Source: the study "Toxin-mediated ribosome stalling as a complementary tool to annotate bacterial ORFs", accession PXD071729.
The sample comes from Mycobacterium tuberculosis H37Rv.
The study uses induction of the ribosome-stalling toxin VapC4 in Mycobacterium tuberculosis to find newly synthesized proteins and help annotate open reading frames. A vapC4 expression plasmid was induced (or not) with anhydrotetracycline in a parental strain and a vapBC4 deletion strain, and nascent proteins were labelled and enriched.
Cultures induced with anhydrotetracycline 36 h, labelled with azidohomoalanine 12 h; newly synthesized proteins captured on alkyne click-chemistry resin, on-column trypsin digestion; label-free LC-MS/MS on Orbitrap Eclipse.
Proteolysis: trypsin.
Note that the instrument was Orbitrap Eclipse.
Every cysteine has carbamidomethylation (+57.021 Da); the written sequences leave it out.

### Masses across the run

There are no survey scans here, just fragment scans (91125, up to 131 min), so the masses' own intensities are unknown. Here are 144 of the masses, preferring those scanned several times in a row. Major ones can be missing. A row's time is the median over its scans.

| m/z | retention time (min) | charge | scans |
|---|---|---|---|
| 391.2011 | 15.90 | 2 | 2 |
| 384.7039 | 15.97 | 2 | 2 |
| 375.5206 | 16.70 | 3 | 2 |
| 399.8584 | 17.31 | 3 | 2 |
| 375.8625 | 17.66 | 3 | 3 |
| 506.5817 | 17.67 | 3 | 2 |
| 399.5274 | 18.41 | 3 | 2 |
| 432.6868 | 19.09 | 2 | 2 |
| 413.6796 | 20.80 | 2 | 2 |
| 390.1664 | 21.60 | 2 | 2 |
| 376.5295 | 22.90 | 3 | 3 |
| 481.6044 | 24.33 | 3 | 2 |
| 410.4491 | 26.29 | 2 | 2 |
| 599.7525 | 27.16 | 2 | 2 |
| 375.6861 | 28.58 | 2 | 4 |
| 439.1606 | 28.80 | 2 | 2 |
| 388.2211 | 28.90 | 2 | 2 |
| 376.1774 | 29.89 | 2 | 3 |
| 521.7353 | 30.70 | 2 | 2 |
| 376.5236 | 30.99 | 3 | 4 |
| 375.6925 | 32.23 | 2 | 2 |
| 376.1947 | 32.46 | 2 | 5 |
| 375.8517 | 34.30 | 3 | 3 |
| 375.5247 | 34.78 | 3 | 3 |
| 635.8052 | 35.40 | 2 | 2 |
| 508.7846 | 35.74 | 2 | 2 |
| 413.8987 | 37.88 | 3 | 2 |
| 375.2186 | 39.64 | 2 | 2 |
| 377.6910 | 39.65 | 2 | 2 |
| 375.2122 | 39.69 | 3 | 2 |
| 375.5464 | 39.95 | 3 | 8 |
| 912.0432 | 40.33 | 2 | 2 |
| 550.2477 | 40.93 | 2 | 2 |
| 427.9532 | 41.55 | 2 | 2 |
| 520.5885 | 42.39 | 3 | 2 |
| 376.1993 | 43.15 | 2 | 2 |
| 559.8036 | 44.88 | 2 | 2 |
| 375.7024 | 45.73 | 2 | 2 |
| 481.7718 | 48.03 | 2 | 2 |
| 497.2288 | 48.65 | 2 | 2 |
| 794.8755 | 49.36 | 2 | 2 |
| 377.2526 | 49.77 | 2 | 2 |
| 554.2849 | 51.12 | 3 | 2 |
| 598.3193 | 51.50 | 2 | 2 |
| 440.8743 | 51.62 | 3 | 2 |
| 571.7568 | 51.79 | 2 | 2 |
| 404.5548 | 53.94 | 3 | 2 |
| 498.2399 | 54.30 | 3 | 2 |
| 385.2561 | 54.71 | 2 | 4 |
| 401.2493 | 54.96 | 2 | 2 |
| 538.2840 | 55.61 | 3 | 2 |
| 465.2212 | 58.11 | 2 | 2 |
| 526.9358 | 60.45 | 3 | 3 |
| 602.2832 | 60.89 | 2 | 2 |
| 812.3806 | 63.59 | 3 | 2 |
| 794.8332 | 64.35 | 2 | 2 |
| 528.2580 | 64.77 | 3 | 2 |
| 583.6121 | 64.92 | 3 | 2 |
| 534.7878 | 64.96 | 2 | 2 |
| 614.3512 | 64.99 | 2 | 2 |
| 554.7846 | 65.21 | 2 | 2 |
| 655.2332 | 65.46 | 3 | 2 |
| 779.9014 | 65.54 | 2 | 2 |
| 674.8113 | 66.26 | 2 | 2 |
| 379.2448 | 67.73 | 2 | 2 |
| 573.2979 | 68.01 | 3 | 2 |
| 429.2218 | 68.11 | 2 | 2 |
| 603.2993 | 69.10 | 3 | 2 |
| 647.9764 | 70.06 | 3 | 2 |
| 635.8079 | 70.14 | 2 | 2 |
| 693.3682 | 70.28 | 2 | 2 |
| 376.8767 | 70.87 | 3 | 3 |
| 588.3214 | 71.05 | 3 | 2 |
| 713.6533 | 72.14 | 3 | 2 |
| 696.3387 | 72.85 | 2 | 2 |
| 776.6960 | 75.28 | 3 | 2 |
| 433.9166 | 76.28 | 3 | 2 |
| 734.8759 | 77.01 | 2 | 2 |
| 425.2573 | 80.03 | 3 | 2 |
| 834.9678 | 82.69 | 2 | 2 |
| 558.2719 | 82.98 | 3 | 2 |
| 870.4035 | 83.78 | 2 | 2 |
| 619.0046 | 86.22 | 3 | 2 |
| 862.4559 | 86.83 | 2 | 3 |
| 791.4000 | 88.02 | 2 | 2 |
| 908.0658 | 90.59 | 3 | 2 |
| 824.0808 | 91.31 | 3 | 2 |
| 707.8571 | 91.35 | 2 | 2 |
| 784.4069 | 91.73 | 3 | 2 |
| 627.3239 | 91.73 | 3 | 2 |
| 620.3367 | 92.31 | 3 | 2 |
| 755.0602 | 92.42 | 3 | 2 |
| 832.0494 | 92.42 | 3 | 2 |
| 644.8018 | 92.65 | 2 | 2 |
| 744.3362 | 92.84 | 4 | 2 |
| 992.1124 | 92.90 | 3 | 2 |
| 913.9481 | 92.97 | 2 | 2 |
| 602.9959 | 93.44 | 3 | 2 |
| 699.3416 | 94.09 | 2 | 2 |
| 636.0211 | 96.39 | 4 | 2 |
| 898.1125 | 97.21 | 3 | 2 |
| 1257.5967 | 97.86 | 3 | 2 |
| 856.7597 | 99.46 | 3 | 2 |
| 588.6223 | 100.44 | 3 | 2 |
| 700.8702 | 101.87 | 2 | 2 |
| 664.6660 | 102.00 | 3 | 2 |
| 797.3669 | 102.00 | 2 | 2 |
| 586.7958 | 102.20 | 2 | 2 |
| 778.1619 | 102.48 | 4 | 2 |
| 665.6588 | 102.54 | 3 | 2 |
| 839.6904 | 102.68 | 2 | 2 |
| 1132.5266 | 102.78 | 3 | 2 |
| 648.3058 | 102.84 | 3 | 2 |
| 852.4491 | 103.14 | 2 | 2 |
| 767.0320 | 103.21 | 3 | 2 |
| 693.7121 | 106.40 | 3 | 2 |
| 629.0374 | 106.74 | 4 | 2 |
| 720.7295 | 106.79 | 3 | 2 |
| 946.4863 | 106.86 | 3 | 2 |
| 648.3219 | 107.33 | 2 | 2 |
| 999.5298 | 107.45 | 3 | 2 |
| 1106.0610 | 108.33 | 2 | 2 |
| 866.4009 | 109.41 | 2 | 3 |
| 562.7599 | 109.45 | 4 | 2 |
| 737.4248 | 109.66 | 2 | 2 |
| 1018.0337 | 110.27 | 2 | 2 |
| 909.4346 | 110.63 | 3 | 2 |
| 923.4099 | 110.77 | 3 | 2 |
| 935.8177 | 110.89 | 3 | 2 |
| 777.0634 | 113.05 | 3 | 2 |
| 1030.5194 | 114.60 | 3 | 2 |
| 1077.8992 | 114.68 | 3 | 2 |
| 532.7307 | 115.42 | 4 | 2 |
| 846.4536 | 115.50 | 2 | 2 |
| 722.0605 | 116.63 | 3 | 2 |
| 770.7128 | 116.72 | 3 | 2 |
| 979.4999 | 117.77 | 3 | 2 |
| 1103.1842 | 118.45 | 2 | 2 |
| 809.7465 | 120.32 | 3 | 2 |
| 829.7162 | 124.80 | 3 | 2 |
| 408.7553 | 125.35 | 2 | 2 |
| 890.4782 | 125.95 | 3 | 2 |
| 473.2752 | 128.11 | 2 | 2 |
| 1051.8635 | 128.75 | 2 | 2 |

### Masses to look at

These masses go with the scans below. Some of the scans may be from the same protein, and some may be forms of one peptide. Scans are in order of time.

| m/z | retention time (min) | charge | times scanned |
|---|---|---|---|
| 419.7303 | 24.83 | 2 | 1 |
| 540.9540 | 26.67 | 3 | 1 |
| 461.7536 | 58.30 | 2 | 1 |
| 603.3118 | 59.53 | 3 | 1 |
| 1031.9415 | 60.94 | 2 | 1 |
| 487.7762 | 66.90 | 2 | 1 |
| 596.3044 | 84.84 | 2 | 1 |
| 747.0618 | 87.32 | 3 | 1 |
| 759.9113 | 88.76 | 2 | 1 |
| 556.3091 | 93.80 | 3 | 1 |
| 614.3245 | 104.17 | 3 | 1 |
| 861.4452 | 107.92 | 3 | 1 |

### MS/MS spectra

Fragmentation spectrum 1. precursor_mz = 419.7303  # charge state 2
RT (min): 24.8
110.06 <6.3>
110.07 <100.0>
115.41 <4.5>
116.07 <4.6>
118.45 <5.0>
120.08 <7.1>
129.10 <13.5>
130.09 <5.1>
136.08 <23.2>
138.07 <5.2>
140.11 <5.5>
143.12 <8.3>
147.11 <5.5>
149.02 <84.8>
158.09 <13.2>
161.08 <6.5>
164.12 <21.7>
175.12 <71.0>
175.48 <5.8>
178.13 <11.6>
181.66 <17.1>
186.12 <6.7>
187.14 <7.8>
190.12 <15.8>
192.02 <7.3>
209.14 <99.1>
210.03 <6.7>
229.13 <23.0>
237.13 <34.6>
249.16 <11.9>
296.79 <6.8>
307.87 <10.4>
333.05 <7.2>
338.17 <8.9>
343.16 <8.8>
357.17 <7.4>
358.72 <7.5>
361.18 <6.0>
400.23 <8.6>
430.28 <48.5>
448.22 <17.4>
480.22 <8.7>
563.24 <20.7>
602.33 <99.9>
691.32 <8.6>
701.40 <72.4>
Identified fragments: imm(H) at 110.07, y1-NH3+ at 158.09, y1+ at 175.12, a2+ at 209.14, y2-NH3+ at 229.13, b2+ at 237.13, internal VGDA at 343.16, y4+ at 430.28, b5+ at 480.22, y6+ at 602.33, y7+ at 701.40
Peptide matches:
* HVGDAIAR - 98%
Protein: UDP-N-acetylmuramoyl-L-alanyl-D-glutamate--2,6-diaminopimelate ligase (murE, P9WJL3)

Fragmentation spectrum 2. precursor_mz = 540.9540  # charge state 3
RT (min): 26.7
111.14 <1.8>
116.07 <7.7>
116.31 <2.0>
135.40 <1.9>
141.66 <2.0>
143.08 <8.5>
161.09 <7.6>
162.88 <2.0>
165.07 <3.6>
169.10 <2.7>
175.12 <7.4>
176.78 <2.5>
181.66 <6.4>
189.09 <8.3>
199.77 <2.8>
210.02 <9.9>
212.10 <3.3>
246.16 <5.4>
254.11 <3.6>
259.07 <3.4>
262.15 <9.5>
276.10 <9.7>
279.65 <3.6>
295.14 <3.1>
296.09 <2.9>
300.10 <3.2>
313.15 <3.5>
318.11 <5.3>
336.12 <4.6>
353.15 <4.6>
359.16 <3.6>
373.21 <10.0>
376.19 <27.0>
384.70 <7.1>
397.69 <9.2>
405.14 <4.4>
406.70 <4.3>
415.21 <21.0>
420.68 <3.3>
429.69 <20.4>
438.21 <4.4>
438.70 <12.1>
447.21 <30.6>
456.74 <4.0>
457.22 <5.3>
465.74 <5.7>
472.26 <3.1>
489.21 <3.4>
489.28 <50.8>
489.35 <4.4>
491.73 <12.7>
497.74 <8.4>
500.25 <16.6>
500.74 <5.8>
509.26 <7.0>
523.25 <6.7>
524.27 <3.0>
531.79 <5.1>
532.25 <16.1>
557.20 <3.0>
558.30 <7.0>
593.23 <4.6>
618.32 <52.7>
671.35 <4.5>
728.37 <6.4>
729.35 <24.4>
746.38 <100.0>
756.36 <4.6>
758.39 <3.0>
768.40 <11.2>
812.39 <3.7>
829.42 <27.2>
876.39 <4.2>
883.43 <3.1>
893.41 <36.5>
Identified fragments: no ion series assigned
Peptide matches: unassigned

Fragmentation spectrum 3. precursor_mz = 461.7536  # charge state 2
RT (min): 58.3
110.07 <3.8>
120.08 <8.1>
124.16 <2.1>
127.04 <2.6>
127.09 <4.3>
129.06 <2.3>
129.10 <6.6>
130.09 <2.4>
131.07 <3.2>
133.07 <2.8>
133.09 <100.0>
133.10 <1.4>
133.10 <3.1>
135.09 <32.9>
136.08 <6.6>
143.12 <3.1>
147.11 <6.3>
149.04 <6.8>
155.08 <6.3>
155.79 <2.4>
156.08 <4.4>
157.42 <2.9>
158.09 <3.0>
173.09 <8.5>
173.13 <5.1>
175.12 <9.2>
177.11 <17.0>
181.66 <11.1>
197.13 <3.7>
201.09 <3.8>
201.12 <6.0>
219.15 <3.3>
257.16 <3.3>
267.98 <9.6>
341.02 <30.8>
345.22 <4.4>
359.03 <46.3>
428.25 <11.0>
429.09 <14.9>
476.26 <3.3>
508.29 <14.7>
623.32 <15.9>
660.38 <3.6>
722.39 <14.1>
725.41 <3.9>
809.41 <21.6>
Identified fragments: imm(Y) at 136.08, y1-NH3+ at 158.09, a2+ at 173.13, y1+ at 175.12, b2+ at 201.12, y2-NH3+ at 257.16, y3+ at 345.22, y4+ at 508.29, y5+ at 623.32, y6+ at 722.39, y7+ at 809.41
Peptide matches:
* LSVDYAVR - 99%
Protein: Probable L,D-transpeptidase 3 (Rv1433, O06825)

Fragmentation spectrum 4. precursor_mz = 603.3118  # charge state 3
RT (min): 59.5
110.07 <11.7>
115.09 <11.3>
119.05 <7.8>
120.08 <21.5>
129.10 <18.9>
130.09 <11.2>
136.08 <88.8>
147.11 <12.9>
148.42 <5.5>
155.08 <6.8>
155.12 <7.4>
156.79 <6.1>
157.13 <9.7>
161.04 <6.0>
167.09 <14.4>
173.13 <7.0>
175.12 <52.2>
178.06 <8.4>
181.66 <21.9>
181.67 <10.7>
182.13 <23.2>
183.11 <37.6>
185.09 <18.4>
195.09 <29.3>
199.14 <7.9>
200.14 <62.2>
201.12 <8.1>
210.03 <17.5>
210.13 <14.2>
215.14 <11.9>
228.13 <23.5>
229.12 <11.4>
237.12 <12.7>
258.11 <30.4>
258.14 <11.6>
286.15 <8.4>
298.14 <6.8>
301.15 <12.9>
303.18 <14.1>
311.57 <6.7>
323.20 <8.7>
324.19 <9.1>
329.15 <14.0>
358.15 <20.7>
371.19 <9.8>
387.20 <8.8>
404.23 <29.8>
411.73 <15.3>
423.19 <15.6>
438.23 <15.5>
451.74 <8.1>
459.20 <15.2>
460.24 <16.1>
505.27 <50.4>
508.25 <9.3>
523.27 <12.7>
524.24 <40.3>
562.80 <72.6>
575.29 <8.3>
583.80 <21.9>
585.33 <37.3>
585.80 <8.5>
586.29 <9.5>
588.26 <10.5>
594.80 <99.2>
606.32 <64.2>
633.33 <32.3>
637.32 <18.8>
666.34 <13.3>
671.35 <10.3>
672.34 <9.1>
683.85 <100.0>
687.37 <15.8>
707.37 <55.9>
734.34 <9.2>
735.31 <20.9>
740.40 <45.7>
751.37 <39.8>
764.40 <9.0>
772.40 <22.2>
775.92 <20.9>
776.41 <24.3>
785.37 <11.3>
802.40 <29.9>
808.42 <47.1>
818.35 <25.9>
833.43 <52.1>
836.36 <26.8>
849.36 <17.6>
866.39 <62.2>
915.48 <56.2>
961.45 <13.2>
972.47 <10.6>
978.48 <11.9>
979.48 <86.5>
Identified fragments: imm(H) at 110.07, a2+ at 115.09, y1+ at 175.12, b3+ at 258.11, internal VSA at 258.14, a4+ at 301.15, b4+ at 329.15, internal ADAI at 371.19, y6++ at 411.73, y7-H2O++ at 460.24, y10-NH3++ at 575.29, y10++ at 583.80, y11++ at 633.33, y5+ at 666.34, y12++ at 683.85, y13++ at 740.40, y14++ at 775.92, y14++ M+1 at 776.41, y15++ at 833.43
Peptide matches:
* AADAITVSAADRPAHWR - 99%
Protein: UDP-N-acetylmuramoyl-L-alanyl-D-glutamate--2,6-diaminopimelate ligase (murE, P9WJL3)
Probably mixed in: GHYTFETYTTTTTGAR [z=3] - b2+ at 195.09, y3+ at 303.18, b3+ at 358.15, y4+ at 404.23, y5+ at 505.27, y6+ at 606.32, y7+ at 707.37, b6+ at 735.31, y8+ at 808.42, b7+ at 836.36

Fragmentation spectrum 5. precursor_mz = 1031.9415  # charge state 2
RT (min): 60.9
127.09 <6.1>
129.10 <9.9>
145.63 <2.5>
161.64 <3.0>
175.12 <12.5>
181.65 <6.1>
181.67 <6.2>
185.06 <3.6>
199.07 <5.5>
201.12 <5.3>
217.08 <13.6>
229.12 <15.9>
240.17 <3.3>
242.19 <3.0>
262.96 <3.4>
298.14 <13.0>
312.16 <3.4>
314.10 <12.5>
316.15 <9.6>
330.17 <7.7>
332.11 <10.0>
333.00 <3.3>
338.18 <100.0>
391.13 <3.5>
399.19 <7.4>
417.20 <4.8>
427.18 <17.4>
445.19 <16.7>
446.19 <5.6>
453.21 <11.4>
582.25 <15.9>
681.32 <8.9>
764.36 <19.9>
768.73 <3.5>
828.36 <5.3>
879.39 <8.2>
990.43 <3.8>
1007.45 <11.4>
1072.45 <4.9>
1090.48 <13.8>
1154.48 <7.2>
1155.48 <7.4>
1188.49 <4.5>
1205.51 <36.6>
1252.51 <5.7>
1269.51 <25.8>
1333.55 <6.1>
Identified fragments: no ion series assigned
Peptide matches: unidentified

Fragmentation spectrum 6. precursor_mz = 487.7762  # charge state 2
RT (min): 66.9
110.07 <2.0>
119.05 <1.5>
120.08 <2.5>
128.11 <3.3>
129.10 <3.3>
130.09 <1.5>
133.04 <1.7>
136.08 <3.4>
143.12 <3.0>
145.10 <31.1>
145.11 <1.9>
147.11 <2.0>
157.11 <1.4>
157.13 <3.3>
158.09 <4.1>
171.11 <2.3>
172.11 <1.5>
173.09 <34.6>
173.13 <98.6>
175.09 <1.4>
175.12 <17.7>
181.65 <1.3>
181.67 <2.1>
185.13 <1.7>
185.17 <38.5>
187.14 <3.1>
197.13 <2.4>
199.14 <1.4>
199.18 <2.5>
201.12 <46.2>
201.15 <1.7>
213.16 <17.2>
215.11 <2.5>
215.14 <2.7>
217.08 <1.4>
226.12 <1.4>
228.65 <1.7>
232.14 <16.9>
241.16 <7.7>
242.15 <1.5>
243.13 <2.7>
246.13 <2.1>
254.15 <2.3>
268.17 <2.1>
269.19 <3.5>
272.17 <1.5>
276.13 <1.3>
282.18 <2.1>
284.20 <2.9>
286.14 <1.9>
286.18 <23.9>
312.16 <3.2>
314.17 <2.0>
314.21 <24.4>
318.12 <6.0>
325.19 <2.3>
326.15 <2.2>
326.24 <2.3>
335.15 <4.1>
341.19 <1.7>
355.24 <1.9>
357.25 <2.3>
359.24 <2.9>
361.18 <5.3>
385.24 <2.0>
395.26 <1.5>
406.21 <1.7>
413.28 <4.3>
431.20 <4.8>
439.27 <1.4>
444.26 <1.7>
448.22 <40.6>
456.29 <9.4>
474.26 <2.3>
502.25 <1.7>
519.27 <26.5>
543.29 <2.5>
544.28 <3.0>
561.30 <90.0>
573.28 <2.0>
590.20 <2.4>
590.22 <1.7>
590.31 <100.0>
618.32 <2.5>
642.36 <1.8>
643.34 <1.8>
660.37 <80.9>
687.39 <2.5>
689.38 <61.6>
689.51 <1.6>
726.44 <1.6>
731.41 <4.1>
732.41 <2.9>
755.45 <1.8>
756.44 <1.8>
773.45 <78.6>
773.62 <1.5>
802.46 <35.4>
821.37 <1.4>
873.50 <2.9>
Identified fragments: imm(C(cam)) at 133.04, a2+ at 145.10, y1-H2O+ at 157.11, y1-NH3+ at 158.09, b2+ at 173.09, y1+ at 175.12, b3-H2O+ at 268.17, internal ALV at 284.20, b3+ at 286.18, y2-NH3+ at 318.12, y2+ at 335.15, internal ALVA at 355.24, a4+ at 357.25, b4+ at 385.24, y4-NH3+ at 502.25, y4+ at 519.27, y5-NH3+ at 573.28, y5+ at 590.31, y6+ at 689.38, y7+ at 802.46, y8+ at 873.50
Peptide matches:
* TALVAALCR - 99%
Protein: Urease accessory protein UreG (ureG, P9WFE3)
Probably mixed in: SIIVLSEGR [z=2] - b2+ at 201.12, y2+ at 232.14, b3+ at 314.21, y3+ at 361.18, b4+ at 413.28, y4+ at 448.22, y5+ at 561.30, y6+ at 660.37, y7+ at 773.45

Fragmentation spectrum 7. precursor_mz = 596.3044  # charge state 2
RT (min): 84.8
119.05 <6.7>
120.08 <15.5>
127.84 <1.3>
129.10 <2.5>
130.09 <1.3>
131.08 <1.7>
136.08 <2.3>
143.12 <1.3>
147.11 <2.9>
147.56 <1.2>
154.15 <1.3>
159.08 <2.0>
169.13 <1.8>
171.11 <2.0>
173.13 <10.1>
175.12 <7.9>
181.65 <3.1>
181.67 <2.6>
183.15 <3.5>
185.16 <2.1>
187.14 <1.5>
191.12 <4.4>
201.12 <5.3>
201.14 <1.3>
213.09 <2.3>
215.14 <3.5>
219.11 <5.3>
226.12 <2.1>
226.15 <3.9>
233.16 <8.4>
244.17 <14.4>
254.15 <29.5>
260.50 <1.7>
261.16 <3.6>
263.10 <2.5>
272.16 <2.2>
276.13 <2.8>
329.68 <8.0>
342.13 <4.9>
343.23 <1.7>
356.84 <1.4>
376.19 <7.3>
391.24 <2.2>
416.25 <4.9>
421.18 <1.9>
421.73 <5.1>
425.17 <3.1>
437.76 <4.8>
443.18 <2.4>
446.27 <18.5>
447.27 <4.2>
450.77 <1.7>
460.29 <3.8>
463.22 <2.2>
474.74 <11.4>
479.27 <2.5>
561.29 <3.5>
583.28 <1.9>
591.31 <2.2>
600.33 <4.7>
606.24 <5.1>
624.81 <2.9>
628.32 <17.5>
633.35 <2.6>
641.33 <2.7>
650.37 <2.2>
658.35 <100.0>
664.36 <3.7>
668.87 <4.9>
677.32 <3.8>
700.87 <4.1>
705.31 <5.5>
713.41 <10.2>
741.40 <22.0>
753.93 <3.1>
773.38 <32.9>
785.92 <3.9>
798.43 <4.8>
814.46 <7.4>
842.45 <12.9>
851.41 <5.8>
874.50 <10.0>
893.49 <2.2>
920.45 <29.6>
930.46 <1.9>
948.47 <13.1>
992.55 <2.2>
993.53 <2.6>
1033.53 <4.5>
Identified fragments: imm(F) at 120.08, a2+ at 131.08, b2+ at 159.08, internal SL-CO at 173.13, y1+ at 175.12, internal SL at 201.12, internal DP at 213.09, internal LF-CO at 233.16, a3+ at 244.17, b3-H2O+ at 254.15, internal LF at 261.16, internal FD at 263.10, b3+ at 272.16, y6++ at 329.68, internal LFD at 376.19, y4+ at 446.27, internal SLFD at 463.22, y5+ at 561.29, y6-NH3+ at 641.33, y6+ at 658.35, y7+ at 773.38, y8+ at 920.45, y9+ at 1033.53
Peptide matches:
* ASLFDPDSALR - 99%
Protein: UDP-N-acetylmuramoyl-L-alanyl-D-glutamate--2,6-diaminopimelate ligase (murE, P9WJL3)

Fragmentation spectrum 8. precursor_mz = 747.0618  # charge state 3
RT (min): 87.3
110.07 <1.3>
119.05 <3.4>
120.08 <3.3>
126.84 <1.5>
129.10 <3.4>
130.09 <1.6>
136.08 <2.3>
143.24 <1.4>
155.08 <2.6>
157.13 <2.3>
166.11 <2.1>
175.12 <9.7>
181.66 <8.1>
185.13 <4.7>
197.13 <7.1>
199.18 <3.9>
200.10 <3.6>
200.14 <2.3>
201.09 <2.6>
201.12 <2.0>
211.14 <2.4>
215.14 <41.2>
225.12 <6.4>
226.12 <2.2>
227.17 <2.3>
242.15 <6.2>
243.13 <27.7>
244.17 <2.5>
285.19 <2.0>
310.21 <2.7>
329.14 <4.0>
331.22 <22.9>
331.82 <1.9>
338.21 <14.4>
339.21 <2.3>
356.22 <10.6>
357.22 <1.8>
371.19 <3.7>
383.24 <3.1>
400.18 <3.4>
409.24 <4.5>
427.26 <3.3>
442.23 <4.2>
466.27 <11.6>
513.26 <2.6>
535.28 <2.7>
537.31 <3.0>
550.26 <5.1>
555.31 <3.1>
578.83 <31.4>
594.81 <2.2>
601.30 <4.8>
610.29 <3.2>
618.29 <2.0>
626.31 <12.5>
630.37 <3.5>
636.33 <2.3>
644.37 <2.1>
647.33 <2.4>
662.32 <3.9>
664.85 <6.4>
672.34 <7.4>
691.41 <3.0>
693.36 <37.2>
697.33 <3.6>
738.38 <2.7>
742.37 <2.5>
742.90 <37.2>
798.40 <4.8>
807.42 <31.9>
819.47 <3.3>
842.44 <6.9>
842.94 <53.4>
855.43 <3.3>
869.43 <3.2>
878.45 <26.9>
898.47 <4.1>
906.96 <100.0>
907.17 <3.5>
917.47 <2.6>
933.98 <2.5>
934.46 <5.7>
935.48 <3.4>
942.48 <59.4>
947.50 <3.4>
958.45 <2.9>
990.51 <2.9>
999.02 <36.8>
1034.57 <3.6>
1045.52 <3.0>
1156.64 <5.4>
Identified fragments: internal LA-CO at 157.13, y2++ at 166.11, y1+ at 175.12, internal LA at 185.13, internal IL-CO at 199.18, internal AQ at 200.10, internal AE at 201.09, a2+ at 215.14, b2-H2O+ at 225.12, internal IL at 227.17, internal LAG at 242.15, b2+ at 243.13, internal GAAE at 329.14, y2+ at 331.22, b3-H2O+ at 338.21, b3+ at 356.22, internal AAEV at 371.19, b4-H2O+ at 409.24, b4+ at 427.26, b5-H2O+ at 466.27, b6-H2O+ at 537.31, b6+ at 555.31, y10++ at 578.83, y5+ at 630.37, y12++ at 664.85, y13++ at 693.36, y14++ at 742.90, y15-H2O++ at 798.40, y15++ at 807.42, y16++ at 842.94, y17++ at 878.45, y18++ at 906.96, y19-NH3++ at 933.98, y19++ at 942.48, y20-NH3++ at 990.51, y20++ at 999.02, y10+ at 1156.64
Peptide matches:
* EILAGAAEVGGDAQVVEIADRR - 99%
Protein: UDP-N-acetylmuramoyl-L-alanyl-D-glutamate--2,6-diaminopimelate ligase (murE, P9WJL3)

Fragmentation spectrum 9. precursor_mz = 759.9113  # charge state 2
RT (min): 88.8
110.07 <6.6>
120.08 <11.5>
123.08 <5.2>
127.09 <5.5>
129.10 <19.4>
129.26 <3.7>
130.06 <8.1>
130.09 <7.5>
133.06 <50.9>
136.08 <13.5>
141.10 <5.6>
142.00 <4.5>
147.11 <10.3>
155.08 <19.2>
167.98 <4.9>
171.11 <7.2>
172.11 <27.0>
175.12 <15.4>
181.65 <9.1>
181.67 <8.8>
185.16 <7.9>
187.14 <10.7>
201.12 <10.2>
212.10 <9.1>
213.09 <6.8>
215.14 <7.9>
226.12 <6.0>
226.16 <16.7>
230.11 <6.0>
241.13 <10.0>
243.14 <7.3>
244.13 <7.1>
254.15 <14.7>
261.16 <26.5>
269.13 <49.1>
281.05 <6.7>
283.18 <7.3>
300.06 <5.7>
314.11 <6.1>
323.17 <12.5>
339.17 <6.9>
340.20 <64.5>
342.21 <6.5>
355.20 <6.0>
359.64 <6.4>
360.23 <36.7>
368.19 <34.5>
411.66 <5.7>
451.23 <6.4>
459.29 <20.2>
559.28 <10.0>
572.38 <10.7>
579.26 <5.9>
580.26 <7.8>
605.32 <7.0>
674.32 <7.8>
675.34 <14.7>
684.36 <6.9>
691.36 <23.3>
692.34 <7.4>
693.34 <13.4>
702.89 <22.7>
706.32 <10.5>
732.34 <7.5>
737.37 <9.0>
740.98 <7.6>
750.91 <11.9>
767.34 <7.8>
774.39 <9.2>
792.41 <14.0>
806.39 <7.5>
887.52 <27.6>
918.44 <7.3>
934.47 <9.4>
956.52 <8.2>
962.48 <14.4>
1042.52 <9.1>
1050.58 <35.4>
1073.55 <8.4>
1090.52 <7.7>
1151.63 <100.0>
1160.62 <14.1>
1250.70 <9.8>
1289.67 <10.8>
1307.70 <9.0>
Identified fragments: y1-H2O+ at 129.10, y1-NH3+ at 130.09, imm(Y) at 136.08, y1+ at 147.11, b3+ at 212.10, a4+ at 241.13, y2-NH3+ at 244.13, internal PGV at 254.15, y2+ at 261.16, b4+ at 269.13, a5+ at 340.20, y3-H2O+ at 342.21, internal PGVT at 355.20, y3+ at 360.23, b5+ at 368.19, b6-H2O+ at 451.23, y4+ at 459.29, y5+ at 572.38, y13++ at 702.89, parent-H2O++ at 750.91, y8+ at 887.52, b11-H2O+ at 1042.52, y9+ at 1050.58, y10+ at 1151.63, y11+ at 1250.70
Peptide matches:
* GGPGVTYSDLLVVNK - 99%
Protein: Urease accessory protein UreG (ureG, P9WFE3)

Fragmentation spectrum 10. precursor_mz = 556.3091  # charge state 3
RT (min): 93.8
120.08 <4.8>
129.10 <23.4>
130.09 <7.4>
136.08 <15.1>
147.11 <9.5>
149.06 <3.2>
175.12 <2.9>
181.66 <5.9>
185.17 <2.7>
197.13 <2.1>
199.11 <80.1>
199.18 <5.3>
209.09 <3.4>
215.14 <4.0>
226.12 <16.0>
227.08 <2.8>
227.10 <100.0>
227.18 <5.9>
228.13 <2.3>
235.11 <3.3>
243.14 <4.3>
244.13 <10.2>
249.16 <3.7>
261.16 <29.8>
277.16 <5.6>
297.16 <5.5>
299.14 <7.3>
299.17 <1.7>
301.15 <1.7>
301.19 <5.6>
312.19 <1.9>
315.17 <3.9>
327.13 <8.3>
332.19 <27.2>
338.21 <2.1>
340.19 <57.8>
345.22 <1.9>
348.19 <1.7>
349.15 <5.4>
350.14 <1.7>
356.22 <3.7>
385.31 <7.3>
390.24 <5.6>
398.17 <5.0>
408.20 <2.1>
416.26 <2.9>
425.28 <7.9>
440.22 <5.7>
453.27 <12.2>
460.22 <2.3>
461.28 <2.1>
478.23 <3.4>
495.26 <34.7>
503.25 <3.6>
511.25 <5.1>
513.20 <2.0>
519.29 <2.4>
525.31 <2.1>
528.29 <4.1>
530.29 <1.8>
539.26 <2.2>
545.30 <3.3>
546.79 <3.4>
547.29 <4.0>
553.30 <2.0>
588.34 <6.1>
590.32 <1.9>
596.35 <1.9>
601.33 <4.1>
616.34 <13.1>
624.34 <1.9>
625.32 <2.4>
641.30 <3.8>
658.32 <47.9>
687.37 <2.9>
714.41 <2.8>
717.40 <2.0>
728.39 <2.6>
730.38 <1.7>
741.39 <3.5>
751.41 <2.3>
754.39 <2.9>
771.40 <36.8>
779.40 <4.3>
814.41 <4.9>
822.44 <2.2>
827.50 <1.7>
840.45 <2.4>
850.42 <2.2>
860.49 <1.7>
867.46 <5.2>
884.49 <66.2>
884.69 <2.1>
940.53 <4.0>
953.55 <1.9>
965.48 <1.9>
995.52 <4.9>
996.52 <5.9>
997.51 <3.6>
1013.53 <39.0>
Identified fragments: y1+ at 175.12, b3+ at 228.13, b4+ at 299.17, y4+ at 416.26, y5+ at 545.30, y6+ at 616.34, y10+ at 940.53
Peptide matches:
* GAVAVLTDPAGVAEIAGR - 90%
Protein: UDP-N-acetylmuramoyl-L-alanyl-D-glutamate--2,6-diaminopimelate ligase (murE, P9WJL3)

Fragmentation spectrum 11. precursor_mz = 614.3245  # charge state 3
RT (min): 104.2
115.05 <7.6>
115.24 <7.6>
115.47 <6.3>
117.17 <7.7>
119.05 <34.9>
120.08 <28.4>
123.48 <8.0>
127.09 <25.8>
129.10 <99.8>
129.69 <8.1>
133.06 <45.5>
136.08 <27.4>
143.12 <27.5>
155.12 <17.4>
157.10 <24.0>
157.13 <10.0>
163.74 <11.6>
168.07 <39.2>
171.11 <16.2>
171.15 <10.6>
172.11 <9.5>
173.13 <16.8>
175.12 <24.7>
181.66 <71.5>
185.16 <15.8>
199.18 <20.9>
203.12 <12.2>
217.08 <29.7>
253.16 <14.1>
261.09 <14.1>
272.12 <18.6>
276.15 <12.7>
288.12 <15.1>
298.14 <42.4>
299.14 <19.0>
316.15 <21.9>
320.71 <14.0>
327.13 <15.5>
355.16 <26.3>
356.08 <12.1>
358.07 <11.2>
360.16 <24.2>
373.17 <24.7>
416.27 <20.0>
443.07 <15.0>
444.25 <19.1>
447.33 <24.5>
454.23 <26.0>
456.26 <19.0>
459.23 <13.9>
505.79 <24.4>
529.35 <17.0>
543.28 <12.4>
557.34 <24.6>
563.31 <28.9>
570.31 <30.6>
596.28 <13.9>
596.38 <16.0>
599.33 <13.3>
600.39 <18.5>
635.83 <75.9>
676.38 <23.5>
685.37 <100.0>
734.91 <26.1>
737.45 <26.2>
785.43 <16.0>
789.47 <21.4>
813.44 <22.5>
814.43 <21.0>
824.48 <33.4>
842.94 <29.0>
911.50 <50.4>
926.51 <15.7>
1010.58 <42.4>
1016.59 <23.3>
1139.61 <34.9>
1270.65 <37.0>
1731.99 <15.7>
Identified fragments: a2+ at 129.10, internal LG-CO at 143.12, b2+ at 157.10, internal LG at 171.11, y1+ at 175.12, internal DT at 217.08, internal ME at 261.09, b3+ at 272.12, internal VDT-H2O at 298.14, internal VDT at 316.15, b4-H2O+ at 355.16, b4+ at 373.17, y4+ at 416.27, b5-H2O+ at 454.23, y9++ at 456.26, internal VVME at 459.23, y10++ at 505.79, y5+ at 529.35, y11++ at 570.31, y6+ at 600.39, y12++ at 635.83, y13++ at 685.37, y14++ at 734.91, y7+ at 737.45, y15++ at 785.43, y8+ at 824.48, y16++ at 842.94, y9+ at 911.50, y10+ at 1010.58, y11+ at 1139.61, y12+ at 1270.65
Peptide matches:
* GVDTVVMEVSSHALALGR - 99%
Protein: UDP-N-acetylmuramoyl-L-alanyl-D-glutamate--2,6-diaminopimelate ligase (murE, P9WJL3)

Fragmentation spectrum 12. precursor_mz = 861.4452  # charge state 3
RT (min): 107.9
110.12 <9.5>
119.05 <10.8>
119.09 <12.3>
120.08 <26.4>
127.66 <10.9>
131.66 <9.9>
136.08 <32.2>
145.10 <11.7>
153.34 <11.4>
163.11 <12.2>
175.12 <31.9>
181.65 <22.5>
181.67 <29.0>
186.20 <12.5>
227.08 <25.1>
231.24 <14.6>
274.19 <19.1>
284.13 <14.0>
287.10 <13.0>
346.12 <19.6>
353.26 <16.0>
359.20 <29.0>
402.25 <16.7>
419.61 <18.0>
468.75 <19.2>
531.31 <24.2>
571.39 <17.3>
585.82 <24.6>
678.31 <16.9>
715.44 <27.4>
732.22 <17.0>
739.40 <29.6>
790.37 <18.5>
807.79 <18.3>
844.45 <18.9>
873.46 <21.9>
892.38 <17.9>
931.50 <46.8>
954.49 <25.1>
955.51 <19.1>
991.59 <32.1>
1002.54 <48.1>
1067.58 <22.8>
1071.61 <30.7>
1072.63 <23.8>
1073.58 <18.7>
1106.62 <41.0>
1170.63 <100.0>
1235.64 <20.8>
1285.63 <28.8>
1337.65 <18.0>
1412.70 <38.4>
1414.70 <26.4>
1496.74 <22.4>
Identified fragments: y1+ at 175.12, y2+ at 274.19, internal DPA at 284.13, internal TED at 346.12, b9-H2O++ at 468.75, y4+ at 531.31, y11++ at 585.82, b7+ at 739.40, y7+ at 844.45, y8+ at 931.50, b9+ at 954.49, y9+ at 1002.54, b10+ at 1067.58, y10+ at 1073.58, y11+ at 1170.63, y12+ at 1285.63, b13+ at 1412.70, y13+ at 1414.70
Peptide matches:
* DGRPTVLQSLTEDPAASDVVAWVR - 99%
Protein: Urease accessory protein UreG (ureG, P9WFE3)

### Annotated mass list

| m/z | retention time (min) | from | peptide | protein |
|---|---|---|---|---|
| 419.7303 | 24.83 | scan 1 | HVGDAIAR | murE |
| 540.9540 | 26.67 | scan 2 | unknown | - |
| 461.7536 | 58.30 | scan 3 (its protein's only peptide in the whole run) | LSVDYAVR | Rv1433 (rests on one peptide) |
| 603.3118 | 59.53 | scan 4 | AADAITVSAADRPAHWR | murE |
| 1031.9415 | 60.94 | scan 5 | unknown | - |
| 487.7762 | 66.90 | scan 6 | TALVAALCR | ureG |
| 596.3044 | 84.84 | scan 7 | ASLFDPDSALR | murE |
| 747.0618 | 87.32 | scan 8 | EILAGAAEVGGDAQVVEIADRR | murE |
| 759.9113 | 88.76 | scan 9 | GGPGVTYSDLLVVNK | ureG |
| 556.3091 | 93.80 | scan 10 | GAVAVLTDPAGVAEIAGR | murE |
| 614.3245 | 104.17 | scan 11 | GVDTVVMEVSSHALALGR | murE |
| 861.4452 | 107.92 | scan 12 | DGRPTVLQSLTEDPAASDVVAWVR | ureG |

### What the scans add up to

- Scans 1, 4, 7, 8, 10 and 11: 6 peptides of UDP-N-acetylmuramoyl-L-alanyl-D-glutamate--2,6-diaminopimelate ligase (murE, P9WJL3). These scans cover residues 91-116, 213-230, 263-273, 293-309 and 461-482 of its 535 residues.
- Scans 6, 9 and 12: 3 peptides of Urease accessory protein UreG (ureG, P9WFE3). These scans cover residues 39-47, 156-170 and 193-216 of its 224 residues.